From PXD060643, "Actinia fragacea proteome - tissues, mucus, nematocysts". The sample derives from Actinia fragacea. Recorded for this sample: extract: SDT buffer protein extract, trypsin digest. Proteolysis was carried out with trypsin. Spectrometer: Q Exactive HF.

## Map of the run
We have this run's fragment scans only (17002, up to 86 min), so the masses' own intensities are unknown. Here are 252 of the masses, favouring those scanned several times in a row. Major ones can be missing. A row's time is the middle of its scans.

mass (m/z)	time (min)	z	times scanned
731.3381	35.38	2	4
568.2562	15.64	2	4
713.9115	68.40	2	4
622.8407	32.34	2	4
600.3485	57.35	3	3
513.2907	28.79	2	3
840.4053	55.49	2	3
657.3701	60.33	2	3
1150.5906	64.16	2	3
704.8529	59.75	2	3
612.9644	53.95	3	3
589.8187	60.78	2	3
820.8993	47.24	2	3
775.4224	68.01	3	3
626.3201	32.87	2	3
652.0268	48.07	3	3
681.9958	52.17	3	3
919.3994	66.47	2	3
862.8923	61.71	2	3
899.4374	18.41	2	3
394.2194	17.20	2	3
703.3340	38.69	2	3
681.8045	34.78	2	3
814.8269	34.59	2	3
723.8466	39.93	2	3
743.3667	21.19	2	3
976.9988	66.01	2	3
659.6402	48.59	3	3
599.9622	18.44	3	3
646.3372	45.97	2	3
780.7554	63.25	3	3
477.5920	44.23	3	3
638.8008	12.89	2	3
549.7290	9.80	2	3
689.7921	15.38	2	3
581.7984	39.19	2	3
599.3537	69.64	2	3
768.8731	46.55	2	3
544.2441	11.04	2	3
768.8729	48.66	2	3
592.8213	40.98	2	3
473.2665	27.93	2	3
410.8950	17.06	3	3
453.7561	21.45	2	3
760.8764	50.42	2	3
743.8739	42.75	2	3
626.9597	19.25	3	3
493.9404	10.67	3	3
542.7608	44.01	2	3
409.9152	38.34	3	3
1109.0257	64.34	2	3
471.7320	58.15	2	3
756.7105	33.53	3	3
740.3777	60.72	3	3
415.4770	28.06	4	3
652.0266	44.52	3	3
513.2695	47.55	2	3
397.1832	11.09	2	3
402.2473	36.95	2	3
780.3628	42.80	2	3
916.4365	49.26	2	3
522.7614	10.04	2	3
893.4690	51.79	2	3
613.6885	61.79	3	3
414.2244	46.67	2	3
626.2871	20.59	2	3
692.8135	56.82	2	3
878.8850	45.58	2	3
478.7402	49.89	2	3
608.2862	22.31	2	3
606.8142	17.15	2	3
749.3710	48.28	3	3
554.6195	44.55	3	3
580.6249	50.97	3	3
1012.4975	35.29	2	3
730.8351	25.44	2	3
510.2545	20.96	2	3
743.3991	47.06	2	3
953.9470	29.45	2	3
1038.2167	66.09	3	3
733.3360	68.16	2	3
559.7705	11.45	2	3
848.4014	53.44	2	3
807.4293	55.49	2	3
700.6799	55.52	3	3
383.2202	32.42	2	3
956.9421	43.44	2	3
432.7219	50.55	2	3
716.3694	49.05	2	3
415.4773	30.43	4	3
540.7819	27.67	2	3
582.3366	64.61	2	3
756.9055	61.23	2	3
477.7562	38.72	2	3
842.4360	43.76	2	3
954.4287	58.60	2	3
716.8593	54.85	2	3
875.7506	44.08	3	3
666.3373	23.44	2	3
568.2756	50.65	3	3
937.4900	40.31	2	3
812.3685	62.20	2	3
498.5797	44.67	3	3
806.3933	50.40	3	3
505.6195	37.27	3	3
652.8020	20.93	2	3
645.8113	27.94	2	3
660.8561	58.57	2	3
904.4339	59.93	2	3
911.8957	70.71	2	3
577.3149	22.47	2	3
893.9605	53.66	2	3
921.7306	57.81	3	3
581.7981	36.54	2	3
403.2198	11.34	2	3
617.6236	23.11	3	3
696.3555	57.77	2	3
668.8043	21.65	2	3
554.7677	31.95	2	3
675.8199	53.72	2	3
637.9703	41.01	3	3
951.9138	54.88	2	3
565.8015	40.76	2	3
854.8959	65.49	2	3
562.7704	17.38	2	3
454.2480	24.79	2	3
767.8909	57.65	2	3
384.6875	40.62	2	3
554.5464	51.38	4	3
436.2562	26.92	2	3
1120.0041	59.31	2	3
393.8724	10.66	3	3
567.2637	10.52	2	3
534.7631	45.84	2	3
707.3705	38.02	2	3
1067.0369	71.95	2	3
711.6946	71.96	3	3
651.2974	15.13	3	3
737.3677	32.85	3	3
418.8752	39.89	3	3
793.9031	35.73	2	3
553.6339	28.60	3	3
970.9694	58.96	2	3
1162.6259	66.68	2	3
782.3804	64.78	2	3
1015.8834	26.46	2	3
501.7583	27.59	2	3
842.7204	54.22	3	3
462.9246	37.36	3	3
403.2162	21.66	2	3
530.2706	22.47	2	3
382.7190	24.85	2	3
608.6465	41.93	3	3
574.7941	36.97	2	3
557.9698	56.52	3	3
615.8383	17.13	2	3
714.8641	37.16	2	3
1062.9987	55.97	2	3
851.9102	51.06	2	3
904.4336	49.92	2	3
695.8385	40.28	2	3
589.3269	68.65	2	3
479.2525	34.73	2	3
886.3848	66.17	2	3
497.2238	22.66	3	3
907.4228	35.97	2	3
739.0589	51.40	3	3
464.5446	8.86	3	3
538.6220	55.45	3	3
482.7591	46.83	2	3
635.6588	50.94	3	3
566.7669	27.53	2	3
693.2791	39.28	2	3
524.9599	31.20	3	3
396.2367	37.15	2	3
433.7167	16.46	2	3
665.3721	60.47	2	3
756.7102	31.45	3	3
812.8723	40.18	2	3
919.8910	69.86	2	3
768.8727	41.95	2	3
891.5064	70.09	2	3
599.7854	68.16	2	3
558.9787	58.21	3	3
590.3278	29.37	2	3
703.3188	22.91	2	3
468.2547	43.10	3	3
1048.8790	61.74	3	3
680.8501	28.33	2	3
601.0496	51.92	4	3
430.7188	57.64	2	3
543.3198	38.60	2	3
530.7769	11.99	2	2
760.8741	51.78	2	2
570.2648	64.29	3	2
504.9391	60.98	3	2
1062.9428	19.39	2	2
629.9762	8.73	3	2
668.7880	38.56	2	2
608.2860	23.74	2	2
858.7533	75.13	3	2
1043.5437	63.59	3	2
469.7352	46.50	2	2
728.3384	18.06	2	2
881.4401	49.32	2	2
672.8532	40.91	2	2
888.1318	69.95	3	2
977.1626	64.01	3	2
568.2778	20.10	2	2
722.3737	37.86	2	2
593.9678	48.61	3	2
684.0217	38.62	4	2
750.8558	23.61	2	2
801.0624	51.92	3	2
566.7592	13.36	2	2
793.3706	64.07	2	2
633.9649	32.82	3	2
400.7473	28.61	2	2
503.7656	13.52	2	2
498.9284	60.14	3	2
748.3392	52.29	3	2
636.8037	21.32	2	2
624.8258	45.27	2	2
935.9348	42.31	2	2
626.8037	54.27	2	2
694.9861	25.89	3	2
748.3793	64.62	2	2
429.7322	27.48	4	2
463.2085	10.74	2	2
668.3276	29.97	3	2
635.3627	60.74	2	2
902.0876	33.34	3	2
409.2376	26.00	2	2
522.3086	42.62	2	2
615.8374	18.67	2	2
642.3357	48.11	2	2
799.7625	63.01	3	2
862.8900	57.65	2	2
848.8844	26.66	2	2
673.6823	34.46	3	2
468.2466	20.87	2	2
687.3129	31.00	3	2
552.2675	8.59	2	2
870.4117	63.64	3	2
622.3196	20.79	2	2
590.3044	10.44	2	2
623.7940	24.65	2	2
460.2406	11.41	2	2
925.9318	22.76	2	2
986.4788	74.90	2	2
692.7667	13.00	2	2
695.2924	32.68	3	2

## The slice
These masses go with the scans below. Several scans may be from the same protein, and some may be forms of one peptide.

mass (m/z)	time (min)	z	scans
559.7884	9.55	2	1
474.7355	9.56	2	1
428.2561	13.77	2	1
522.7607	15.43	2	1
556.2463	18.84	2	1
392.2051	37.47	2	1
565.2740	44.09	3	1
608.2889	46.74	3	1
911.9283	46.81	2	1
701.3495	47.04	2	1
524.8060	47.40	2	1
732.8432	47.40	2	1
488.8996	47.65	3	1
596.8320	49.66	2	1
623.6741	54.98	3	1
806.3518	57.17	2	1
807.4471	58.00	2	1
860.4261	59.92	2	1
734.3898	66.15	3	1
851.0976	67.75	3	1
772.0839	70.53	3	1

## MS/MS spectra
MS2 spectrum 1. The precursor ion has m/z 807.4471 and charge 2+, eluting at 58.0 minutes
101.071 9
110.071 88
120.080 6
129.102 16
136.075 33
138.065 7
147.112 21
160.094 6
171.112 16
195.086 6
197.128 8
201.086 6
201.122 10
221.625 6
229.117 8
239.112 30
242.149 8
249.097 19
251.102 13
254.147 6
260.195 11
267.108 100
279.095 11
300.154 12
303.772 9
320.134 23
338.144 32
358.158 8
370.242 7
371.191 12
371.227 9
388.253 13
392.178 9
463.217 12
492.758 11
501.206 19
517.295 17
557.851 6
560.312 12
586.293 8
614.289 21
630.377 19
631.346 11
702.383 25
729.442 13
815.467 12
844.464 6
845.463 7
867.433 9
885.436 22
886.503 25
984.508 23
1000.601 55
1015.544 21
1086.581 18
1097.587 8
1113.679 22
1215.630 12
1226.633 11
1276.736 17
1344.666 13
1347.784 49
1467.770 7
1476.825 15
Ranked matches: {"HEVYLGTIALEQLK": "near certain"}
Protein: a variant or close relative of Uncharacterized protein LOC116301762 (LOC116301762, A0A6P8IJX0, Actinia tenebrosa)
Assignments:
101.071 9 immonium Q
110.071 88 immonium H
120.080 6 ?
129.102 16 y1-H2O
136.075 33 immonium Y
138.065 7 ?
147.112 21 y1
160.094 6 ?
171.112 16 int. LG
195.086 6 ?
197.128 8 ?
201.086 6 ?
201.122 10 int. EV-CO
221.625 6 ?
229.117 8 int. EV
239.112 30 a2
242.149 8 int. QL
249.097 19 b2-H2O
251.102 13 ?
254.147 6 ?
260.195 11 y2
267.108 100 b2
279.095 11 ?
300.154 12 ?
303.772 9 ?
320.134 23 ?
338.144 32 ?
358.158 8 ?
370.242 7 y3-H2O
371.191 12 int. LEQ
371.227 9 y3-NH3
388.253 13 y3
392.178 9 int. EVY
463.217 12 ?
492.758 11 b9(2+)
501.206 19 ?
517.295 17 y4
557.851 6 ?
560.312 12 ?
586.293 8 ?
614.289 21 ?
630.377 19 y5
631.346 11 ?
702.383 25 ?
729.442 13 ?
815.467 12 ?
844.464 6 ?
845.463 7 ?
867.433 9 ?
885.436 22 ?
886.503 25 ?
984.508 23 b9
1000.601 55 ?
1015.544 21 ?
1086.581 18 ?
1097.587 8 b10
1113.679 22 ?
1215.630 12 ?
1226.633 11 b11
1276.736 17 ?
1344.666 13 ?
1347.784 49 y12
1467.770 7 b13
1476.825 15 y13

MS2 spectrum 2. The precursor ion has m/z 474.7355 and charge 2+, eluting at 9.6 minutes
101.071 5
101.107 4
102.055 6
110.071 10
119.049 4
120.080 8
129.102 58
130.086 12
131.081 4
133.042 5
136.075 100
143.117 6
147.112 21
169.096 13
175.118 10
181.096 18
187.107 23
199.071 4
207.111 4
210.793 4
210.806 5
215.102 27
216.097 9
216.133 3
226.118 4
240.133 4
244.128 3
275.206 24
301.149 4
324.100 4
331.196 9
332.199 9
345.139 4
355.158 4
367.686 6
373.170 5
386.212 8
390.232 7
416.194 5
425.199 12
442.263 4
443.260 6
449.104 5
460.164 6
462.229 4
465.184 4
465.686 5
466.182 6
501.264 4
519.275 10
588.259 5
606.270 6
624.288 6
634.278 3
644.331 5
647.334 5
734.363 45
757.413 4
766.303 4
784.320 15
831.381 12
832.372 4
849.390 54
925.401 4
Ranked matches: {"VDSQEDKK": "near certain"}
Protein: protein disulfide-isomerase (LOC116305384, A0A6P8IV09, Actinia tenebrosa)
Assignments:
101.071 5 immonium Q
101.107 4 immonium K
102.055 6 immonium E
110.071 10 ?
119.049 4 ?
120.080 8 ?
129.102 58 y1-H2O
130.086 12 y1-NH3
131.081 4 ?
133.042 5 ?
136.075 100 ?
143.117 6 ?
147.112 21 y1
169.096 13 ?
175.118 10 ?
181.096 18 ?
187.107 23 a2
199.071 4 ?
207.111 4 ?
210.793 4 ?
210.806 5 ?
215.102 27 b2
216.097 9 ?
216.133 3 ?
226.118 4 ?
240.133 4 ?
244.128 3 ?
275.206 24 y2
301.149 4 ?
324.100 4 ?
331.196 9 ?
332.199 9 ?
345.139 4 int. SQE
355.158 4 int. EDK-H2O
367.686 6 y6(2+)
373.170 5 int. EDK
386.212 8 ?
390.232 7 y3
416.194 5 y7-H2O(2+)
425.199 12 y7(2+)
442.263 4 ?
443.260 6 ?
449.104 5 ?
460.164 6 int. DSQE
462.229 4 ?
465.184 4 ?
465.686 5 ?
466.182 6 ?
501.264 4 y4-H2O
519.275 10 y4
588.259 5 ?
606.270 6 ?
624.288 6 ?
634.278 3 ?
644.331 5 ?
647.334 5 y5
734.363 45 y6
757.413 4 ?
766.303 4 ?
784.320 15 ?
831.381 12 y7-H2O
832.372 4 y7-NH3
849.390 54 y7
925.401 4 ?

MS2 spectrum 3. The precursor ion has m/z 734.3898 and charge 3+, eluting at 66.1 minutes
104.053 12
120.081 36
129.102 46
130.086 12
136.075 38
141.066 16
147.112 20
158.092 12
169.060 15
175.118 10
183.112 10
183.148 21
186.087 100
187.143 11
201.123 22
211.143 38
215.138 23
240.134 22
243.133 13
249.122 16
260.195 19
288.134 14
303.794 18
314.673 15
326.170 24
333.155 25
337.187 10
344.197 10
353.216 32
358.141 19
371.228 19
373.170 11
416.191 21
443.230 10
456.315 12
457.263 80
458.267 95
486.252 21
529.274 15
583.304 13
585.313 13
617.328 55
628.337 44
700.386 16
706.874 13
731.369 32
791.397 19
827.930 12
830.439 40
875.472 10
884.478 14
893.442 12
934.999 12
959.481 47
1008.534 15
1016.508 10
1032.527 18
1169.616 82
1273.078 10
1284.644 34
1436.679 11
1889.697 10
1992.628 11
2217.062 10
Ranked matches: {"ANFTILEKDPLEVNPMEIK": "near certain"}
Protein: Uncharacterized protein LOC116301762 (LOC116301762, A0A6P8IJX0, Actinia tenebrosa)
Assignments:
104.053 12 immonium M
120.081 36 immonium F
129.102 46 y1-H2O
130.086 12 y1-NH3
136.075 38 ?
141.066 16 ?
147.112 20 y1
158.092 12 a2
169.060 15 b2-NH3
175.118 10 ?
183.112 10 ?
183.148 21 int. PL-CO
186.087 100 b2
187.143 11 int. TI-CO
201.123 22 ?
211.143 38 int. PL
215.138 23 int. TI
240.134 22 ?
243.133 13 int. LE
249.122 16 int. FT
260.195 19 y2
288.134 14 ?
303.794 18 ?
314.673 15 ?
326.170 24 int. DPL
333.155 25 b3
337.187 10 ?
344.197 10 ?
353.216 32 ?
358.141 19 int. PME
371.228 19 y3-H2O
373.170 11 int. EKD
416.191 21 b4-H2O
443.230 10 ?
456.315 12 ?
457.263 80 int. TILE
458.267 95 ?
486.252 21 int. LEKD
529.274 15 b5-H2O
583.304 13 ?
585.313 13 y10(2+)
617.328 55 y5
628.337 44 ?
700.386 16 ?
706.874 13 y12(2+)
731.369 32 y6
791.397 19 ?
827.930 12 y14(2+)
830.439 40 y7
875.472 10 y15-H2O(2+)
884.478 14 y15(2+)
893.442 12 ?
934.999 12 y16(2+)
959.481 47 y8
1008.534 15 y17(2+)
1016.508 10 ?
1032.527 18 b9
1169.616 82 y10
1273.078 10 ?
1284.644 34 y11
1436.679 11 ?
1889.697 10 ?
1992.628 11 ?
2217.062 10 ?

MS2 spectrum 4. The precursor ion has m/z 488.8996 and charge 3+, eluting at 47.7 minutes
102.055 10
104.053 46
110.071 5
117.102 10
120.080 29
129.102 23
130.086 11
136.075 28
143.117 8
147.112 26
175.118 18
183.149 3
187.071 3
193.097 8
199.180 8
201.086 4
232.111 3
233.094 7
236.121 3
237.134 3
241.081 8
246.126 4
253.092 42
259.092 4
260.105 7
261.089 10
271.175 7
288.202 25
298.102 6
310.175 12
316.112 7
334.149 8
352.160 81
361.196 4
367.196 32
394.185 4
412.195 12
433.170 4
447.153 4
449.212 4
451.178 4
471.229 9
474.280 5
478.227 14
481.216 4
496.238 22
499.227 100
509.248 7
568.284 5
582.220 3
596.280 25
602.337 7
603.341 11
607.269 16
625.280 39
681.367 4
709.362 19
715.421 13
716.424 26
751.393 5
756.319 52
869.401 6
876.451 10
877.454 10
Ranked matches: {"DHVFPLMEEGYK": "near certain"}
Protein: Uncharacterized protein LOC116301762 (LOC116301762, A0A6P8IJX0, Actinia tenebrosa)
Assignments:
102.055 10 immonium E
104.053 46 immonium M
110.071 5 immonium H
117.102 10 ?
120.080 29 immonium F
129.102 23 y1-H2O
130.086 11 y1-NH3
136.075 28 immonium Y
143.117 8 ?
147.112 26 y1
175.118 18 ?
183.149 3 ?
187.071 3 int. EG
193.097 8 ?
199.180 8 ?
201.086 4 ?
232.111 3 ?
233.094 7 int. ME-CO
236.121 3 ?
237.134 3 int. HV
241.081 8 int. EE-H2O
246.126 4 ?
253.092 42 b2
259.092 4 int. EE
260.105 7 ?
261.089 10 int. ME
271.175 7 ?
288.202 25 ?
298.102 6 int. EEG-H2O
310.175 12 y2
316.112 7 int. EEG
334.149 8 b3-H2O
352.160 81 b3
361.196 4 ?
367.196 32 y3
394.185 4 ?
412.195 12 ?
433.170 4 ?
447.153 4 int. MEEG
449.212 4 ?
451.178 4 ?
471.229 9 a4
474.280 5 ?
478.227 14 y4-H2O
481.216 4 b4-H2O
496.238 22 y4
499.227 100 b4
509.248 7 ?
568.284 5 a5
582.220 3 ?
596.280 25 b5
602.337 7 ?
603.341 11 ?
607.269 16 y5-H2O
625.280 39 y5
681.367 4 a6
709.362 19 b6
715.421 13 ?
716.424 26 ?
751.393 5 ?
756.319 52 y6
869.401 6 y7
876.451 10 ?
877.454 10 ?

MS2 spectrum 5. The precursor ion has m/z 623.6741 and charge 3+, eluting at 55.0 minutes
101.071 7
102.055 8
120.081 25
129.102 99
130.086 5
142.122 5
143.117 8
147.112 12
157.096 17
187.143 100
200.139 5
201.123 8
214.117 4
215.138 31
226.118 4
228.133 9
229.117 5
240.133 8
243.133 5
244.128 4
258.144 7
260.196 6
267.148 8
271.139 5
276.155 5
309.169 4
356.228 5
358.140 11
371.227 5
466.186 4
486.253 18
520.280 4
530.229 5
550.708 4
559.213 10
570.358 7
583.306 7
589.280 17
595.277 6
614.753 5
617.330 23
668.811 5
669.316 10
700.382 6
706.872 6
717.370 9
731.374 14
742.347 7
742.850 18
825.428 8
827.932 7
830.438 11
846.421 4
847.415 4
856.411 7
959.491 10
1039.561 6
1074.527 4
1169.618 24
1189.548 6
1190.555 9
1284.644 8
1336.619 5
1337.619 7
Against scan 3, this peptide measures about 332.15 Da lighter. Recurring here: scan 3's y5, y6, y7, y8, y10, y11, y12(2+) and y14(2+). Shifted by that mass: scan 3's b9 to 700.38 (b6 here).
Ranked matches: {"TILEKDPLEVNPMEIK": "near certain"}
Protein: Uncharacterized protein LOC116301762 (LOC116301762, A0A6P8IJX0, Actinia tenebrosa)
Assignments:
101.071 7 ?
102.055 8 immonium E
120.081 25 ?
129.102 99 y1-H2O
130.086 5 y1-NH3
142.122 5 ?
143.117 8 ?
147.112 12 y1
157.096 17 ?
187.143 100 a2
200.139 5 ?
201.123 8 ?
214.117 4 ?
215.138 31 b2
226.118 4 ?
228.133 9 ?
229.117 5 ?
240.133 8 ?
243.133 5 ?
244.128 4 ?
258.144 7 ?
260.196 6 y2
267.148 8 ?
271.139 5 ?
276.155 5 ?
309.169 4 y5(2+)
356.228 5 ?
358.140 11 int. PME
371.227 5 y3-H2O
466.186 4 ?
486.253 18 int. LEKD
520.280 4 y4
530.229 5 ?
550.708 4 ?
559.213 10 ?
570.358 7 ?
583.306 7 ?
589.280 17 ?
595.277 6 ?
614.753 5 ?
617.330 23 y5
668.811 5 ?
669.316 10 ?
700.382 6 b6
706.872 6 y12(2+)
717.370 9 ?
731.374 14 y6
742.347 7 ?
742.850 18 ?
825.428 8 ?
827.932 7 y14(2+)
830.438 11 y7
846.421 4 ?
847.415 4 ?
856.411 7 ?
959.491 10 y8
1039.561 6 b9
1074.527 4 ?
1169.618 24 y10
1189.548 6 ?
1190.555 9 ?
1284.644 8 y11
1336.619 5 ?
1337.619 7 ?

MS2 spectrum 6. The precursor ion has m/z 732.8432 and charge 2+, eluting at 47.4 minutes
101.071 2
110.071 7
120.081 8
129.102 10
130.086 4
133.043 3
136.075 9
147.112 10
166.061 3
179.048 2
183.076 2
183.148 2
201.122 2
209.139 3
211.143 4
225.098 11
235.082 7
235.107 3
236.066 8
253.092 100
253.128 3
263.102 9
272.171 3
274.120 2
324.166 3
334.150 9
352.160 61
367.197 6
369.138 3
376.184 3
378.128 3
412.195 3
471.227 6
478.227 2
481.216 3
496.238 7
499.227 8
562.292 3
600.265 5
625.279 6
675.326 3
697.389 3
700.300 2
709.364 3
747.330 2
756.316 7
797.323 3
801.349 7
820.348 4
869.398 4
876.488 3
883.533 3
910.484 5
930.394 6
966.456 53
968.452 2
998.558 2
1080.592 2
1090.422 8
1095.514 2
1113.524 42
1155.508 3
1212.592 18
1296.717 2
Same neutral mass as scan 4, at another charge and at about the same time. The peaks in common include that scan's b4, b6, y1, y3, y4, y5, y6 and y7.
Ranked matches: {"DHVFPLMEEGYK": "near certain"}
Protein: Uncharacterized protein LOC116301762 (LOC116301762, A0A6P8IJX0, Actinia tenebrosa)
Assignments:
101.071 2 ?
110.071 7 immonium H
120.081 8 immonium F
129.102 10 y1-H2O
130.086 4 y1-NH3
133.043 3 ?
136.075 9 immonium Y
147.112 10 y1
166.061 3 ?
179.048 2 ?
183.076 2 ?
183.148 2 int. PL-CO
201.122 2 ?
209.139 3 ?
211.143 4 int. PL
225.098 11 a2
235.082 7 b2-H2O
235.107 3 ?
236.066 8 ?
253.092 100 b2
253.128 3 ?
263.102 9 ?
272.171 3 ?
274.120 2 ?
324.166 3 a3
334.150 9 b3-H2O
352.160 61 b3
367.197 6 y3
369.138 3 ?
376.184 3 ?
378.128 3 ?
412.195 3 ?
471.227 6 int. PLME
478.227 2 y4-H2O
481.216 3 b4-H2O
496.238 7 y4
499.227 8 b4
562.292 3 ?
600.265 5 int. PLMEE
625.279 6 y5
675.326 3 y11(2+)
697.389 3 ?
700.300 2 ?
709.364 3 b6
747.330 2 ?
756.316 7 y6
797.323 3 ?
801.349 7 ?
820.348 4 ?
869.398 4 y7
876.488 3 ?
883.533 3 ?
910.484 5 ?
930.394 6 ?
966.456 53 y8
968.452 2 ?
998.558 2 ?
1080.592 2 ?
1090.422 8 ?
1095.514 2 y9-H2O
1113.524 42 y9
1155.508 3 b10
1212.592 18 y10
1296.717 2 ?

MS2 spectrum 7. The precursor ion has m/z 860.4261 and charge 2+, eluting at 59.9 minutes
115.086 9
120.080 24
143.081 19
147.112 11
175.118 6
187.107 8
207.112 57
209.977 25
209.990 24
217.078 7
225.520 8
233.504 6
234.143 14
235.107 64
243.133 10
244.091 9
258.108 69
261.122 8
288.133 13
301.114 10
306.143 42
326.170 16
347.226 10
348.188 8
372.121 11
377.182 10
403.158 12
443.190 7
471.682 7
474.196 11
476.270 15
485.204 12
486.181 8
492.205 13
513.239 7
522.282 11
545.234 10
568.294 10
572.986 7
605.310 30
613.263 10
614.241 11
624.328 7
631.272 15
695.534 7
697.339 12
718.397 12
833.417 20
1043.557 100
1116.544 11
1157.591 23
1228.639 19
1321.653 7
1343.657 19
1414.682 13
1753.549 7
Ranked matches: {"SFAADANPIDIEELSK": "near certain"}
Protein: Indole-3-acetaldehyde oxidase-like (LOC116293509, A0A6P8HK99, Actinia tenebrosa)
Assignments:
115.086 9 int. AA-CO
120.080 24 immonium F
143.081 19 int. AA
147.112 11 y1
175.118 6 ?
187.107 8 ?
207.112 57 a2
209.977 25 ?
209.990 24 ?
217.078 7 ?
225.520 8 ?
233.504 6 ?
234.143 14 y2
235.107 64 b2
243.133 10 int. IE
244.091 9 ?
258.108 69 int. AAD
261.122 8 ?
288.133 13 b3-H2O
301.114 10 int. DAN
306.143 42 b3
326.170 16 int. PID
347.226 10 y3
348.188 8 ?
372.121 11 ?
377.182 10 b4
403.158 12 ?
443.190 7 ?
471.682 7 ?
474.196 11 b5-H2O
476.270 15 y4
485.204 12 ?
486.181 8 ?
492.205 13 b5
513.239 7 ?
522.282 11 y9(2+)
545.234 10 b6-H2O
568.294 10 int. PIDIE
572.986 7 ?
605.310 30 y5
613.263 10 ?
614.241 11 ?
624.328 7 ?
631.272 15 ?
695.534 7 ?
697.339 12 int. PIDIEE
718.397 12 y6
833.417 20 y7
1043.557 100 y9
1116.544 11 ?
1157.591 23 y10
1228.639 19 y11
1321.653 7 ?
1343.657 19 y12
1414.682 13 y13
1753.549 7 ?

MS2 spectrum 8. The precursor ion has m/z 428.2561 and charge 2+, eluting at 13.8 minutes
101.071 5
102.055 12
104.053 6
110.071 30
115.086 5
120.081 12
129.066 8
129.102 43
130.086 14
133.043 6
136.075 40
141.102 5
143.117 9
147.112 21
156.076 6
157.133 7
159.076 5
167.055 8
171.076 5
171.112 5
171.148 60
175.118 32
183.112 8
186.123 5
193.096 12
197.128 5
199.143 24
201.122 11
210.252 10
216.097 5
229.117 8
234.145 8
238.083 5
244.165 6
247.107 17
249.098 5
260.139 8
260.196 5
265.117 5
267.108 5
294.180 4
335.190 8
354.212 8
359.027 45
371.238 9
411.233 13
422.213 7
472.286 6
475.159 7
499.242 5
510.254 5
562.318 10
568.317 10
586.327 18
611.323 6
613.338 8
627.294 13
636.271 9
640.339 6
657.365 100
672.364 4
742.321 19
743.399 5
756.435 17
Ranked matches: {"VVANTPVR": "near certain"}
Protein: Indole-3-acetaldehyde oxidase-like (LOC116293509, A0A6P8HK99, Actinia tenebrosa)
Assignments:
101.071 5 ?
102.055 12 ?
104.053 6 ?
110.071 30 ?
115.086 5 ?
120.081 12 ?
129.066 8 ?
129.102 43 ?
130.086 14 ?
133.043 6 ?
136.075 40 ?
141.102 5 ?
143.117 9 ?
147.112 21 ?
156.076 6 ?
157.133 7 ?
159.076 5 ?
167.055 8 ?
171.076 5 ?
171.112 5 ?
171.148 60 a2
175.118 32 y1
183.112 8 ?
186.123 5 ?
193.096 12 ?
197.128 5 ?
199.143 24 b2
201.122 11 ?
210.252 10 ?
216.097 5 ?
229.117 8 ?
234.145 8 ?
238.083 5 ?
244.165 6 ?
247.107 17 ?
249.098 5 ?
260.139 8 ?
260.196 5 ?
265.117 5 ?
267.108 5 ?
294.180 4 ?
335.190 8 ?
354.212 8 y3-NH3
359.027 45 ?
371.238 9 y3
411.233 13 ?
422.213 7 ?
472.286 6 y4
475.159 7 ?
499.242 5 ?
510.254 5 ?
562.318 10 ?
568.317 10 y5-H2O
586.327 18 y5
611.323 6 ?
613.338 8 ?
627.294 13 ?
636.271 9 ?
640.339 6 y6-NH3
657.365 100 y6
672.364 4 ?
742.321 19 ?
743.399 5 ?
756.435 17 y7

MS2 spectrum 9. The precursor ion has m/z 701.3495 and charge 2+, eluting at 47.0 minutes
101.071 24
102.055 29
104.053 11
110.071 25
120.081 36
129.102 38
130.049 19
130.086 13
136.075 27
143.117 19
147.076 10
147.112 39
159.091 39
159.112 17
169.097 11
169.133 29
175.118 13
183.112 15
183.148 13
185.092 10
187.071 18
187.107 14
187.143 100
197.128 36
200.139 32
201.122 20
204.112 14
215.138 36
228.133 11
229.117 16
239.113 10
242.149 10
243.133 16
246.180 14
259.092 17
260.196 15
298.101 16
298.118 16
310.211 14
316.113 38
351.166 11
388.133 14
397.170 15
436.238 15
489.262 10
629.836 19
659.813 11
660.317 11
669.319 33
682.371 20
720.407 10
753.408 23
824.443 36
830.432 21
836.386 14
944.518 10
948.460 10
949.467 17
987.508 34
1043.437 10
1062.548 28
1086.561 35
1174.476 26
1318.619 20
Ranked matches: {"EGEVYAAFVTSTK": "near certain"}
Protein: Indole-3-acetaldehyde oxidase-like (LOC116293509, A0A6P8HK99, Actinia tenebrosa)
Assignments:
101.071 24 ?
102.055 29 a1
104.053 11 ?
110.071 25 ?
120.081 36 immonium F
129.102 38 y1-H2O
130.049 19 ?
130.086 13 y1-NH3
136.075 27 immonium Y
143.117 19 ?
147.076 10 ?
147.112 39 y1
159.091 39 ?
159.112 17 ?
169.097 11 ?
169.133 29 ?
175.118 13 ?
183.112 15 ?
183.148 13 ?
185.092 10 ?
187.071 18 b2
187.107 14 ?
187.143 100 ?
197.128 36 ?
200.139 32 ?
201.122 20 ?
204.112 14 ?
215.138 36 ?
228.133 11 ?
229.117 16 ?
239.113 10 ?
242.149 10 ?
243.133 16 ?
246.180 14 ?
259.092 17 ?
260.196 15 ?
298.101 16 b3-H2O
298.118 16 ?
310.211 14 ?
316.113 38 b3
351.166 11 ?
388.133 14 ?
397.170 15 b4-H2O
436.238 15 y4
489.262 10 ?
629.836 19 ?
659.813 11 ?
660.317 11 ?
669.319 33 ?
682.371 20 y6
720.407 10 ?
753.408 23 y7
824.443 36 y8
830.432 21 ?
836.386 14 ?
944.518 10 ?
948.460 10 ?
949.467 17 ?
987.508 34 y9
1043.437 10 ?
1062.548 28 ?
1086.561 35 ?
1174.476 26 ?
1318.619 20 ?

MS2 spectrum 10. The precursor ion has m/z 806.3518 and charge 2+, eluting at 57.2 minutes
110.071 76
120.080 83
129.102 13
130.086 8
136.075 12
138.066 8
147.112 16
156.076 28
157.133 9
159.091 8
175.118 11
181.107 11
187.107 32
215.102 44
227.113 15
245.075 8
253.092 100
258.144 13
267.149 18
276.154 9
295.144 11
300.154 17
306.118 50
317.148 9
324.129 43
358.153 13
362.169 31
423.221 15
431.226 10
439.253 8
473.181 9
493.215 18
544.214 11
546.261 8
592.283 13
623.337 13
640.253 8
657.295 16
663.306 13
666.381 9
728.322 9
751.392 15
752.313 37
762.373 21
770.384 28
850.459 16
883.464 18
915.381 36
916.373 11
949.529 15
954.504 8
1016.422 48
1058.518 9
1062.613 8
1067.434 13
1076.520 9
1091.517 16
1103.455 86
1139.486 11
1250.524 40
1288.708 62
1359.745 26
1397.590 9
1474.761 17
Ranked matches: {"DVFFSTYC[Carbamidomethyl]VC[Carbamidomethyl]SAR": "near certain"}
Protein: Uncharacterized protein LOC116301762 (LOC116301762, A0A6P8IJX0, Actinia tenebrosa)
Assignments:
110.071 76 ?
120.080 83 immonium F
129.102 13 ?
130.086 8 ?
136.075 12 immonium Y
138.066 8 ?
147.112 16 ?
156.076 28 ?
157.133 9 ?
159.091 8 ?
175.118 11 y1
181.107 11 ?
187.107 32 a2
215.102 44 b2
227.113 15 ?
245.075 8 ?
253.092 100 ?
258.144 13 ?
267.149 18 ?
276.154 9 ?
295.144 11 ?
300.154 17 ?
306.118 50 ?
317.148 9 ?
324.129 43 ?
358.153 13 ?
362.169 31 b3
423.221 15 ?
431.226 10 ?
439.253 8 ?
473.181 9 ?
493.215 18 y4
544.214 11 ?
546.261 8 ?
592.283 13 y5
623.337 13 ?
640.253 8 ?
657.295 16 ?
663.306 13 ?
666.381 9 ?
728.322 9 ?
751.392 15 ?
752.313 37 y6
762.373 21 ?
770.384 28 ?
850.459 16 ?
883.464 18 ?
915.381 36 y7
916.373 11 ?
949.529 15 ?
954.504 8 ?
1016.422 48 y8
1058.518 9 ?
1062.613 8 ?
1067.434 13 ?
1076.520 9 ?
1091.517 16 ?
1103.455 86 y9
1139.486 11 ?
1250.524 40 y10
1288.708 62 ?
1359.745 26 ?
1397.590 9 y11
1474.761 17 ?

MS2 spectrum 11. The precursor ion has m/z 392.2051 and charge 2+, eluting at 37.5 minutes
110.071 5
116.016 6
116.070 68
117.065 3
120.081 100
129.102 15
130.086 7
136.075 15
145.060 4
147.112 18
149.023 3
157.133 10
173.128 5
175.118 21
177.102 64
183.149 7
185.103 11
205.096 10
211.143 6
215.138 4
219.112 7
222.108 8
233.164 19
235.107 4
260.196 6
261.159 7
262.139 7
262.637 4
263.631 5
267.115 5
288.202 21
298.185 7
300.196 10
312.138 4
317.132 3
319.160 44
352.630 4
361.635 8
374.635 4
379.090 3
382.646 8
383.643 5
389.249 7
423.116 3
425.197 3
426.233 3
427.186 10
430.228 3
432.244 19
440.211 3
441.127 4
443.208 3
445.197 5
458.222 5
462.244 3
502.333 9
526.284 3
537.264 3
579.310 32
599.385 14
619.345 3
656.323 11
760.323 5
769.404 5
Ranked matches: {"GFFIGDK": "near certain"}
Protein: Hematopoietic prostaglandin D synthase-like (LOC116306876, A0A6P8J6B4, Actinia tenebrosa)
Assignments:
110.071 5 ?
116.016 6 ?
116.070 68 ?
117.065 3 ?
120.081 100 immonium F
129.102 15 y1-H2O
130.086 7 y1-NH3
136.075 15 ?
145.060 4 ?
147.112 18 y1
149.023 3 ?
157.133 10 ?
173.128 5 ?
175.118 21 ?
177.102 64 a2
183.149 7 ?
185.103 11 ?
205.096 10 b2
211.143 6 ?
215.138 4 ?
219.112 7 ?
222.108 8 ?
233.164 19 int. FI-CO
235.107 4 ?
260.196 6 ?
261.159 7 int. FI
262.139 7 y2
262.637 4 ?
263.631 5 ?
267.115 5 ?
288.202 21 ?
298.185 7 ?
300.196 10 ?
312.138 4 ?
317.132 3 ?
319.160 44 y3
352.630 4 ?
361.635 8 ?
374.635 4 ?
379.090 3 ?
382.646 8 ?
383.643 5 ?
389.249 7 ?
423.116 3 ?
425.197 3 ?
426.233 3 ?
427.186 10 ?
430.228 3 ?
432.244 19 y4
440.211 3 ?
441.127 4 ?
443.208 3 ?
445.197 5 ?
458.222 5 ?
462.244 3 ?
502.333 9 ?
526.284 3 ?
537.264 3 ?
579.310 32 y5
599.385 14 ?
619.345 3 ?
656.323 11 ?
760.323 5 ?
769.404 5 ?

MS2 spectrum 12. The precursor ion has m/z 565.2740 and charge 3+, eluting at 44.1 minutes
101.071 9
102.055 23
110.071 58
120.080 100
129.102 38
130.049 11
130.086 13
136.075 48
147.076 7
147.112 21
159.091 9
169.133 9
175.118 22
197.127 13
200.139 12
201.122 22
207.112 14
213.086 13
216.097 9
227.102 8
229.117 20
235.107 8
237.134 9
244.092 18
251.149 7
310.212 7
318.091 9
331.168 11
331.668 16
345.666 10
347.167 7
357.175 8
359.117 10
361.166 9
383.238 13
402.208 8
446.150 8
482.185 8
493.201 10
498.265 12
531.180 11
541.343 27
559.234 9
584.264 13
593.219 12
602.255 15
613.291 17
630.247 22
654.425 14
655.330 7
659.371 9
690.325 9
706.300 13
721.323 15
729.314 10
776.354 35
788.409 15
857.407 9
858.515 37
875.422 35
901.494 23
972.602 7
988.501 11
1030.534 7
Ranked matches: {"FSDDQLIVYDDHVK": "near certain"}
Protein: Uncharacterized protein LOC116301762 (LOC116301762, A0A6P8IJX0, Actinia tenebrosa)
Assignments:
101.071 9 immonium Q
102.055 23 ?
110.071 58 immonium H
120.080 100 immonium F
129.102 38 y1-H2O
130.049 11 ?
130.086 13 y1-NH3
136.075 48 immonium Y
147.076 7 ?
147.112 21 y1
159.091 9 ?
169.133 9 ?
175.118 22 ?
197.127 13 ?
200.139 12 ?
201.122 22 ?
207.112 14 a2
213.086 13 ?
216.097 9 ?
227.102 8 ?
229.117 20 ?
235.107 8 b2
237.134 9 ?
244.092 18 ?
251.149 7 ?
310.212 7 ?
318.091 9 int. SDD
331.168 11 ?
331.668 16 ?
345.666 10 ?
347.167 7 ?
357.175 8 int. DQL
359.117 10 int. DDQ
361.166 9 ?
383.238 13 y3
402.208 8 ?
446.150 8 int. SDDQ
482.185 8 ?
493.201 10 ?
498.265 12 y4
531.180 11 int. YDDH
541.343 27 ?
559.234 9 ?
584.264 13 ?
593.219 12 b5
602.255 15 ?
613.291 17 y5
630.247 22 ?
654.425 14 ?
655.330 7 ?
659.371 9 ?
690.325 9 ?
706.300 13 b6
721.323 15 ?
729.314 10 ?
776.354 35 y6
788.409 15 ?
857.407 9 y7-H2O
858.515 37 ?
875.422 35 y7
901.494 23 ?
972.602 7 ?
988.501 11 y8
1030.534 7 ?

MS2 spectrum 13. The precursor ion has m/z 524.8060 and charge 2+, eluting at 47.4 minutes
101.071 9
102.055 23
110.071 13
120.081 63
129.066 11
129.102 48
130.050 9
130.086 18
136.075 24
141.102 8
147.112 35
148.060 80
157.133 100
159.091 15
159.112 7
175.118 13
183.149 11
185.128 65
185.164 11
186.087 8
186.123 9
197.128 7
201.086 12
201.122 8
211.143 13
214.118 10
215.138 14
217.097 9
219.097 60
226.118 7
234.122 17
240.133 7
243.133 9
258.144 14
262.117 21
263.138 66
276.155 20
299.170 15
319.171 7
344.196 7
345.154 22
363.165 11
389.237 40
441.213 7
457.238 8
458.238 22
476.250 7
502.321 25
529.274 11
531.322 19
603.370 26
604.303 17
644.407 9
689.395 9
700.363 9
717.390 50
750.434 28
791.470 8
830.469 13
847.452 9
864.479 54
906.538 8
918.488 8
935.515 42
Ranked matches: {"LANFTILEK": "near certain"}
Protein: Uncharacterized protein LOC116301762 (LOC116301762, A0A6P8IJX0, Actinia tenebrosa)
Assignments:
101.071 9 ?
102.055 23 immonium E
110.071 13 ?
120.081 63 immonium F
129.066 11 ?
129.102 48 y1-H2O
130.050 9 ?
130.086 18 y1-NH3
136.075 24 ?
141.102 8 ?
147.112 35 y1
148.060 80 ?
157.133 100 a2
159.091 15 ?
159.112 7 ?
175.118 13 ?
183.149 11 ?
185.128 65 b2
185.164 11 ?
186.087 8 int. AN
186.123 9 ?
197.128 7 int. TI-H2O
201.086 12 ?
201.122 8 ?
211.143 13 ?
214.118 10 ?
215.138 14 int. TI
217.097 9 ?
219.097 60 ?
226.118 7 ?
234.122 17 int. NF-CO
240.133 7 ?
243.133 9 int. LE
258.144 14 y2-H2O
262.117 21 int. NF
263.138 66 ?
276.155 20 y2
299.170 15 b3
319.171 7 ?
344.196 7 ?
345.154 22 int. NFT-H2O
363.165 11 int. NFT
389.237 40 y3
441.213 7 ?
457.238 8 ?
458.238 22 ?
476.250 7 int. NFTI
502.321 25 y4
529.274 11 b5-H2O
531.322 19 ?
603.370 26 y5
604.303 17 ?
644.407 9 ?
689.395 9 ?
700.363 9 ?
717.390 50 ?
750.434 28 y6
791.470 8 ?
830.469 13 ?
847.452 9 y7-NH3
864.479 54 y7
906.538 8 ?
918.488 8 y8-NH3
935.515 42 y8

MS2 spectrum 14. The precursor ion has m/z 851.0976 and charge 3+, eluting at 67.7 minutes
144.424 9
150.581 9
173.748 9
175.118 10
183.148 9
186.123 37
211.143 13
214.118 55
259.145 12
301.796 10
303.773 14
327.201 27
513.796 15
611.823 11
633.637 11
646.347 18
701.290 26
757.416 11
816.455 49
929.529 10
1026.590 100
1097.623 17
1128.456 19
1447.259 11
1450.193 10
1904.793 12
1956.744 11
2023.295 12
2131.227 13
Ranked matches: {"NVLPSLC[Carbamidomethyl]QDPSNEAPLGISDAVVR": "very likely"}
Protein: C3 and PZP-like alpha-2-macroglobulin domain-containing protein 8 (LOC116306501, A0A6P8J4K2, Actinia tenebrosa)
Assignments:
144.424 9 ?
150.581 9 ?
173.748 9 ?
175.118 10 y1
183.148 9 int. LP-CO
186.123 37 a2
211.143 13 int. LP
214.118 55 b2
259.145 12 ?
301.796 10 ?
303.773 14 ?
327.201 27 b3
513.796 15 y10(2+)
611.823 11 ?
633.637 11 ?
646.347 18 y6
701.290 26 int. PSLC[Carbamidomethyl]QD
757.416 11 ?
816.455 49 y8
929.529 10 y9
1026.590 100 y10
1097.623 17 y11
1128.456 19 ?
1447.259 11 ?
1450.193 10 ?
1904.793 12 ?
1956.744 11 ?
2023.295 12 ?
2131.227 13 ?

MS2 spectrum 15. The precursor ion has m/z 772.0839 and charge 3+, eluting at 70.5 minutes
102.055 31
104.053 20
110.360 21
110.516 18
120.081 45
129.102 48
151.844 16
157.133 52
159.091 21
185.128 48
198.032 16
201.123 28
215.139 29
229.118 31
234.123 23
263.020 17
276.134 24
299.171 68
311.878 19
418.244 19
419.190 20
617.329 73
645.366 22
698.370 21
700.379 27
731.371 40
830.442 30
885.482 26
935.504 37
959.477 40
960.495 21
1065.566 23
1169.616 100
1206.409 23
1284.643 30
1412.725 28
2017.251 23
Relative to scan 3, the neutral mass is about 113.08 Da heavier. Recurring here: scan 3's y5, y6, y7, y8, y10 and y11. Shifted by that mass: scan 3's b2 to 299.17 (b3 here).
Ranked matches: {"LANFTILEKDPLEVNPMEIK": "very likely"}
Protein: Uncharacterized protein LOC116301762 (LOC116301762, A0A6P8IJX0, Actinia tenebrosa)
Assignments:
102.055 31 immonium E
104.053 20 immonium M
110.360 21 ?
110.516 18 ?
120.081 45 immonium F
129.102 48 y1-H2O
151.844 16 ?
157.133 52 a2
159.091 21 ?
185.128 48 b2
198.032 16 ?
201.123 28 int. EV-CO
215.139 29 int. TI
229.118 31 int. EV
234.123 23 ?
263.020 17 ?
276.134 24 ?
299.171 68 b3
311.878 19 ?
418.244 19 ?
419.190 20 ?
617.329 73 y5
645.366 22 ?
698.370 21 y12-NH3(2+)
700.379 27 ?
731.371 40 y6
830.442 30 y7
885.482 26 b8-NH3
935.504 37 ?
959.477 40 y8
960.495 21 ?
1065.566 23 y18(2+)
1169.616 100 y10
1206.409 23 ?
1284.643 30 y11
1412.725 28 y12
2017.251 23 ?

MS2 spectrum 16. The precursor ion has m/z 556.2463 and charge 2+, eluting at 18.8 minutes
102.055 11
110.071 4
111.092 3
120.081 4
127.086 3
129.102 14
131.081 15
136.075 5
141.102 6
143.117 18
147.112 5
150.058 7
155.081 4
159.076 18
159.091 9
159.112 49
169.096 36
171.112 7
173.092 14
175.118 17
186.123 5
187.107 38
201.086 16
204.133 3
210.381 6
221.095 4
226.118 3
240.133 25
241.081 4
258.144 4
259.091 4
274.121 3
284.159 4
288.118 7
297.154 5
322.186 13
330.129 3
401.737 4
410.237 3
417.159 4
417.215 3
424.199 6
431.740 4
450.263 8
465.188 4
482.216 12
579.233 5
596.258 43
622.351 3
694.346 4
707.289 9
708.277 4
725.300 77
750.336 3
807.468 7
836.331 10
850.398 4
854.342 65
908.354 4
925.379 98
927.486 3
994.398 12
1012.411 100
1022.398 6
Ranked matches: {"VSAEENC[Carbamidomethyl]FR": "near certain"}
Protein: Uncharacterized protein LOC116301762 (LOC116301762, A0A6P8IJX0, Actinia tenebrosa)
Assignments:
102.055 11 immonium E
110.071 4 ?
111.092 3 ?
120.081 4 immonium F
127.086 3 ?
129.102 14 ?
131.081 15 int. SA-CO
136.075 5 ?
141.102 6 ?
143.117 18 ?
147.112 5 ?
150.058 7 ?
155.081 4 ?
159.076 18 int. SA
159.091 9 ?
159.112 49 a2
169.096 36 b2-H2O
171.112 7 ?
173.092 14 int. AE-CO
175.118 17 y1
186.123 5 ?
187.107 38 b2
201.086 16 int. AE
204.133 3 ?
210.381 6 ?
221.095 4 ?
226.118 3 ?
240.133 25 b3-H2O
241.081 4 int. EE-H2O
258.144 4 b3
259.091 4 int. EE
274.121 3 ?
284.159 4 ?
288.118 7 int. SAE
297.154 5 ?
322.186 13 y2
330.129 3 int. AEE
401.737 4 ?
410.237 3 ?
417.159 4 int. SAEE
417.215 3 ?
424.199 6 ?
431.740 4 ?
450.263 8 ?
465.188 4 y3-NH3
482.216 12 y3
579.233 5 y4-NH3
596.258 43 y4
622.351 3 ?
694.346 4 ?
707.289 9 y5-H2O
708.277 4 y5-NH3
725.300 77 y5
750.336 3 ?
807.468 7 ?
836.331 10 y6-H2O
850.398 4 ?
854.342 65 y6
908.354 4 y7-NH3
925.379 98 y7
927.486 3 ?
994.398 12 y8-H2O
1012.411 100 y8
1022.398 6 ?

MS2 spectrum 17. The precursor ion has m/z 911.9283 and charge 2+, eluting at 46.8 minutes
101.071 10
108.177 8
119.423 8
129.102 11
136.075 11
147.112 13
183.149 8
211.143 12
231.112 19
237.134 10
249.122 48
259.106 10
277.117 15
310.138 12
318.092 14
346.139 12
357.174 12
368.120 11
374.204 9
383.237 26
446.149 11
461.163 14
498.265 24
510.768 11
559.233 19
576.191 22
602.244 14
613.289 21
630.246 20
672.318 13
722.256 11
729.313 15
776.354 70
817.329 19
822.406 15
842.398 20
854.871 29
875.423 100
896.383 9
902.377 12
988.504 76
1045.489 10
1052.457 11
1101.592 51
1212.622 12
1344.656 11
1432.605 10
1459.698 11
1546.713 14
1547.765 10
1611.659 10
Compared with scan 12, the neutral mass is about 129.04 Da heavier. Recurring here: scan 12's y1, y3, y4, y5, y6, y7 and y8. Shifted by that mass: scan 12's b5 to 722.26 (b6 here).
Ranked matches: {"EFSDDQLIVYDDHVK": "near certain"}
Protein: Uncharacterized protein LOC116301762 (LOC116301762, A0A6P8IJX0, Actinia tenebrosa)
Assignments:
101.071 10 immonium Q
108.177 8 ?
119.423 8 ?
129.102 11 y1-H2O
136.075 11 immonium Y
147.112 13 y1
183.149 8 ?
211.143 12 ?
231.112 19 ?
237.134 10 int. HV
249.122 48 a2
259.106 10 b2-H2O
277.117 15 b2
310.138 12 ?
318.092 14 int. SDD
346.139 12 b3-H2O
357.174 12 int. DQL
368.120 11 int. DDH
374.204 9 ?
383.237 26 y3
446.149 11 int. SDDQ
461.163 14 b4-H2O
498.265 24 y4
510.768 11 ?
559.233 19 ?
576.191 22 b5-H2O
602.244 14 ?
613.289 21 y5
630.246 20 ?
672.318 13 ?
722.256 11 b6
729.313 15 ?
776.354 70 y6
817.329 19 b7-H2O
822.406 15 ?
842.398 20 ?
854.871 29 ?
875.423 100 y7
896.383 9 ?
902.377 12 ?
988.504 76 y8
1045.489 10 ?
1052.457 11 ?
1101.592 51 y9
1212.622 12 y10-NH3
1344.656 11 y11
1432.605 10 ?
1459.698 11 y12
1546.713 14 y13
1547.765 10 ?
1611.659 10 ?

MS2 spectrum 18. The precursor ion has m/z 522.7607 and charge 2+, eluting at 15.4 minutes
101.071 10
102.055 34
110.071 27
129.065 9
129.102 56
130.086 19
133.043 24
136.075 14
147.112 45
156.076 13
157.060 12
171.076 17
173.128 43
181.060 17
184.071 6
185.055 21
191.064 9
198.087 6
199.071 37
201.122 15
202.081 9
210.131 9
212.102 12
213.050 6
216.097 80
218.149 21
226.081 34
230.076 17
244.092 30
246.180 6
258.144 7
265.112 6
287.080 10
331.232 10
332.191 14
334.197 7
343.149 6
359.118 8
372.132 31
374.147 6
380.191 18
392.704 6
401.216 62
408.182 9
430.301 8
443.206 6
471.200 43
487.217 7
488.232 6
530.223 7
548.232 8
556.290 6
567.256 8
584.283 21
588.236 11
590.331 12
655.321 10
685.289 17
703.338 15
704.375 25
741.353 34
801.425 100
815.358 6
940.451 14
Ranked matches: {"NEPNC[Carbamidomethyl]VIAK": "near certain"}
Protein: protein disulfide-isomerase (LOC116305384, A0A6P8IV09, Actinia tenebrosa)
Assignments:
101.071 10 ?
102.055 34 immonium E
110.071 27 ?
129.065 9 ?
129.102 56 y1-H2O
130.086 19 y1-NH3
133.043 24 immonium C(cam)
136.075 14 ?
147.112 45 y1
156.076 13 ?
157.060 12 ?
171.076 17 ?
173.128 43 ?
181.060 17 ?
184.071 6 ?
185.055 21 ?
191.064 9 ?
198.087 6 ?
199.071 37 ?
201.122 15 y2-NH3
202.081 9 ?
210.131 9 ?
212.102 12 ?
213.050 6 ?
216.097 80 a2
218.149 21 y2
226.081 34 b2-H2O
230.076 17 ?
244.092 30 b2
246.180 6 ?
258.144 7 ?
265.112 6 ?
287.080 10 ?
331.232 10 y3
332.191 14 ?
334.197 7 ?
343.149 6 ?
359.118 8 ?
372.132 31 int. PNC[Carbamidomethyl]
374.147 6 int. NC[Carbamidomethyl]V
380.191 18 ?
392.704 6 y7-NH3(2+)
401.216 62 y7(2+)
408.182 9 ?
430.301 8 y4
443.206 6 ?
471.200 43 int. PNC[Carbamidomethyl]V
487.217 7 ?
488.232 6 ?
530.223 7 ?
548.232 8 ?
556.290 6 ?
567.256 8 ?
584.283 21 int. PNC[Carbamidomethyl]VI
588.236 11 ?
590.331 12 y5
655.321 10 int. PNC[Carbamidomethyl]VIA
685.289 17 ?
703.338 15 ?
704.375 25 y6
741.353 34 ?
801.425 100 y7
815.358 6 ?
940.451 14 ?

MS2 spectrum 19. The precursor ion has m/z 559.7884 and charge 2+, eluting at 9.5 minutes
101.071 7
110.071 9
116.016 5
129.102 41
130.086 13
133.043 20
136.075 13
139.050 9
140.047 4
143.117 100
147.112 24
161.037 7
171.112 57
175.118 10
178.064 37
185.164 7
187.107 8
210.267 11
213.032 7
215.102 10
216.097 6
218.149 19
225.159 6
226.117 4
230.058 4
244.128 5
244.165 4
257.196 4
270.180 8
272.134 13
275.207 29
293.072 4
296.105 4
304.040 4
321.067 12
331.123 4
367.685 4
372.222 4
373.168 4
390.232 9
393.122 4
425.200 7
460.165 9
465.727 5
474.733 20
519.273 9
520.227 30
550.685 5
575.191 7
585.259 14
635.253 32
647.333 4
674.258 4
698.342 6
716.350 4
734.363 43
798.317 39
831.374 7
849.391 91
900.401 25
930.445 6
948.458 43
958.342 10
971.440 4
Against scan 2, the neutral mass is about 170.11 Da heavier. Shared peaks include scan 2's y2, y3, y4, y5, y6, y6(2+), y7 and y7(2+).
Ranked matches: {"GLVDSQEDKK": "near certain"}
Protein: protein disulfide-isomerase (LOC116305384, A0A6P8IV09, Actinia tenebrosa)
Assignments:
101.071 7 immonium Q
110.071 9 ?
116.016 5 ?
129.102 41 y1-H2O
130.086 13 y1-NH3
133.043 20 ?
136.075 13 ?
139.050 9 ?
140.047 4 ?
143.117 100 a2
147.112 24 y1
161.037 7 ?
171.112 57 b2
175.118 10 ?
178.064 37 ?
185.164 7 ?
187.107 8 int. VD-CO
210.267 11 ?
213.032 7 ?
215.102 10 int. VD
216.097 6 int. SQ
218.149 19 ?
225.159 6 ?
226.117 4 ?
230.058 4 ?
244.128 5 int. DK
244.165 4 ?
257.196 4 y2-H2O
270.180 8 b3
272.134 13 ?
275.207 29 y2
293.072 4 ?
296.105 4 ?
304.040 4 ?
321.067 12 ?
331.123 4 int. DSQ
367.685 4 y6(2+)
372.222 4 y3-H2O
373.168 4 int. EDK
390.232 9 y3
393.122 4 ?
425.200 7 y7(2+)
460.165 9 int. DSQE
465.727 5 y8-H2O(2+)
474.733 20 y8(2+)
519.273 9 y4
520.227 30 ?
550.685 5 ?
575.191 7 ?
585.259 14 ?
635.253 32 ?
647.333 4 y5
674.258 4 ?
698.342 6 ?
716.350 4 y6-H2O
734.363 43 y6
798.317 39 ?
831.374 7 y7-H2O
849.391 91 y7
900.401 25 ?
930.445 6 y8-H2O
948.458 43 y8
958.342 10 ?
971.440 4 ?

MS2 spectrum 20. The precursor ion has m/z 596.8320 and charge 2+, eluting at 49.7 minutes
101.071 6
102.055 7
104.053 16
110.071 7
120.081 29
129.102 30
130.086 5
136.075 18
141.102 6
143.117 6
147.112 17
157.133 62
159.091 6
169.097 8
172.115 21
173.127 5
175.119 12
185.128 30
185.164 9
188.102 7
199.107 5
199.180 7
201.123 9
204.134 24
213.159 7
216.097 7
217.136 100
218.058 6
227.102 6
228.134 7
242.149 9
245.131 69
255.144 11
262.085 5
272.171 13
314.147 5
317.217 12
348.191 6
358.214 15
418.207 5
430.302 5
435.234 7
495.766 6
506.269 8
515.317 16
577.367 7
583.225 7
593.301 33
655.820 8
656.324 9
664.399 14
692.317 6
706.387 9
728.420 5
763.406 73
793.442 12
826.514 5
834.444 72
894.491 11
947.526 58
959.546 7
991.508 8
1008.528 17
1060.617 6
Ranked matches: {"ALNTESFLIGK": "near certain"}
Protein: Indole-3-acetaldehyde oxidase-like (LOC116293509, A0A6P8HK99, Actinia tenebrosa)
Assignments:
101.071 6 ?
102.055 7 immonium E
104.053 16 ?
110.071 7 ?
120.081 29 immonium F
129.102 30 y1-H2O
130.086 5 y1-NH3
136.075 18 ?
141.102 6 ?
143.117 6 ?
147.112 17 y1
157.133 62 a2
159.091 6 ?
169.097 8 ?
172.115 21 ?
173.127 5 ?
175.119 12 ?
185.128 30 b2
185.164 9 ?
188.102 7 ?
199.107 5 ?
199.180 7 ?
201.123 9 ?
204.134 24 y2
213.159 7 ?
216.097 7 ?
217.136 100 ?
218.058 6 ?
227.102 6 ?
228.134 7 ?
242.149 9 ?
245.131 69 ?
255.144 11 ?
262.085 5 ?
272.171 13 ?
314.147 5 ?
317.217 12 y3
348.191 6 int. SFL
358.214 15 ?
418.207 5 ?
430.302 5 y4
435.234 7 ?
495.766 6 y9-H2O(2+)
506.269 8 ?
515.317 16 ?
577.367 7 y5
583.225 7 ?
593.301 33 ?
655.820 8 ?
656.324 9 ?
664.399 14 y6
692.317 6 ?
706.387 9 ?
728.420 5 ?
763.406 73 ?
793.442 12 y7
826.514 5 ?
834.444 72 ?
894.491 11 y8
947.526 58 ?
959.546 7 ?
991.508 8 y9-NH3
1008.528 17 y9
1060.617 6 ?
Apparently also in the isolation window: MIIAGISAYPR (2+), giving y1 175.12, b2 245.13, y2 272.17, b3 358.21, y3 435.23, y4 506.27, y5 593.30, y6 706.39, y7 763.41, y8 834.44, y9 947.53, y10 1060.62

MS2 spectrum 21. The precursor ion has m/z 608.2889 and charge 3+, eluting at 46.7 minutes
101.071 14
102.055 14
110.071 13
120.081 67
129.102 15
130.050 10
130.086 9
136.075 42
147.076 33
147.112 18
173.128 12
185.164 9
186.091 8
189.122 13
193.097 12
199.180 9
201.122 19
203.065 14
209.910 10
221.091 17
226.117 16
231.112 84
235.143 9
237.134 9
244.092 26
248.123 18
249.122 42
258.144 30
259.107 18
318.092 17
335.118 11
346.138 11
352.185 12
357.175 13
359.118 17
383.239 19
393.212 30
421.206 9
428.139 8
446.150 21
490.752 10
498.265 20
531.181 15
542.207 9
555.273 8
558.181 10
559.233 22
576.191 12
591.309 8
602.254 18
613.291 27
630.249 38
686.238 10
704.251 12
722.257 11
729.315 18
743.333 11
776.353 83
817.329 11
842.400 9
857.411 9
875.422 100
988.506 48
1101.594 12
The same neutral mass as scan 17, in a different charge state and at about the same time. The peaks in common include that scan's y1, y3, y4, y5, y6, y7, y8 and y9.
Ranked matches: {"EFSDDQLIVYDDHVK": "near certain"}
Protein: Uncharacterized protein LOC116301762 (LOC116301762, A0A6P8IJX0, Actinia tenebrosa)
Assignments:
101.071 14 immonium Q
102.055 14 a1
110.071 13 immonium H
120.081 67 immonium F
129.102 15 y1-H2O
130.050 10 ?
130.086 9 y1-NH3
136.075 42 immonium Y
147.076 33 ?
147.112 18 y1
173.128 12 ?
185.164 9 ?
186.091 8 ?
189.122 13 ?
193.097 12 ?
199.180 9 ?
201.122 19 ?
203.065 14 int. SD
209.910 10 ?
221.091 17 ?
226.117 16 ?
231.112 84 ?
235.143 9 ?
237.134 9 int. HV
244.092 26 int. DQ
248.123 18 ?
249.122 42 a2
258.144 30 ?
259.107 18 b2-H2O
318.092 17 int. SDD
335.118 11 ?
346.138 11 b3-H2O
352.185 12 ?
357.175 13 int. DQL
359.118 17 int. DDQ
383.239 19 y3
393.212 30 ?
421.206 9 ?
428.139 8 ?
446.150 21 int. SDDQ
490.752 10 ?
498.265 20 y4
531.181 15 int. YDDH
542.207 9 ?
555.273 8 ?
558.181 10 ?
559.233 22 ?
576.191 12 b5-H2O
591.309 8 ?
602.254 18 ?
613.291 27 y5
630.249 38 ?
686.238 10 ?
704.251 12 b6-H2O
722.257 11 b6
729.315 18 ?
743.333 11 ?
776.353 83 y6
817.329 11 b7-H2O
842.400 9 ?
857.411 9 y7-H2O
875.422 100 y7
988.506 48 y8
1101.594 12 y9

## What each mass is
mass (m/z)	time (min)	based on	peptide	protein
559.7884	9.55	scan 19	GLVDSQEDKK	protein disulfide-isomerase (A0A6P8IV09)
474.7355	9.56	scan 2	VDSQEDKK	protein disulfide-isomerase (A0A6P8IV09)
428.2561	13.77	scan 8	VVANTPVR	Indole-3-acetaldehyde oxidase-like (A0A6P8HK99)
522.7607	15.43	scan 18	NEPNC[Carbamidomethyl]VIAK	protein disulfide-isomerase (A0A6P8IV09)
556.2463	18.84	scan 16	VSAEENC[Carbamidomethyl]FR	Uncharacterized protein LOC116301762 (A0A6P8IJX0)
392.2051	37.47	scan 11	GFFIGDK	Hematopoietic prostaglandin D synthase-like (A0A6P8J6B4)
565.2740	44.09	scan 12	FSDDQLIVYDDHVK	Uncharacterized protein LOC116301762 (A0A6P8IJX0)
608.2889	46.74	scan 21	EFSDDQLIVYDDHVK	Uncharacterized protein LOC116301762 (A0A6P8IJX0)
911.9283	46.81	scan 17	EFSDDQLIVYDDHVK	Uncharacterized protein LOC116301762 (A0A6P8IJX0)
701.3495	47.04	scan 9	EGEVYAAFVTSTK	Indole-3-acetaldehyde oxidase-like (A0A6P8HK99)
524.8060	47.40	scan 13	LANFTILEK	Uncharacterized protein LOC116301762 (A0A6P8IJX0)
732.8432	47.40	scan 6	DHVFPLMEEGYK	Uncharacterized protein LOC116301762 (A0A6P8IJX0)
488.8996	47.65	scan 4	DHVFPLMEEGYK	Uncharacterized protein LOC116301762 (A0A6P8IJX0)
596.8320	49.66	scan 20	ALNTESFLIGK	Indole-3-acetaldehyde oxidase-like (A0A6P8HK99)
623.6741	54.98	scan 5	TILEKDPLEVNPMEIK	Uncharacterized protein LOC116301762 (A0A6P8IJX0)
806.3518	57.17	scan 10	DVFFSTYC[Carbamidomethyl]VC[Carbamidomethyl]SAR	Uncharacterized protein LOC116301762 (A0A6P8IJX0)
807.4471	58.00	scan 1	HEVYLGTIALEQLK	a variant or close relative of Uncharacterized protein LOC116301762 (A0A6P8IJX0)
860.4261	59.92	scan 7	SFAADANPIDIEELSK	Indole-3-acetaldehyde oxidase-like (A0A6P8HK99)
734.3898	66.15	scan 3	ANFTILEKDPLEVNPMEIK	Uncharacterized protein LOC116301762 (A0A6P8IJX0)
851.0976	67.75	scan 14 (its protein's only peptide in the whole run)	NVLPSLC[Carbamidomethyl]QDPSNEAPLGISDAVVR	C3 and PZP-like alpha-2-macroglobulin domain-containing protein 8 (A0A6P8J4K2) (rests on one peptide)
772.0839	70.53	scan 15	LANFTILEKDPLEVNPMEIK	Uncharacterized protein LOC116301762 (A0A6P8IJX0)

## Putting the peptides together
- Scans 1, 3, 4, 5, 6, 10, 12, 13, 15, 16, 17 and 21: 10 peptides of Uncharacterized protein LOC116301762 (LOC116301762, A0A6P8IJX0, Actinia tenebrosa) or of its close relatives.
- Scans 2, 18 and 19: 3 peptides of protein disulfide-isomerase (LOC116305384, A0A6P8IV09, Actinia tenebrosa). These scans cover residues 190-198 and 292-301 of its 364 residues.
- Scans 7, 8, 9 and 20: 4 peptides of Indole-3-acetaldehyde oxidase-like (LOC116293509, A0A6P8HK99, Actinia tenebrosa). These scans cover residues 193-208, 328-335, 456-466 and 581-593 of its 1249 residues.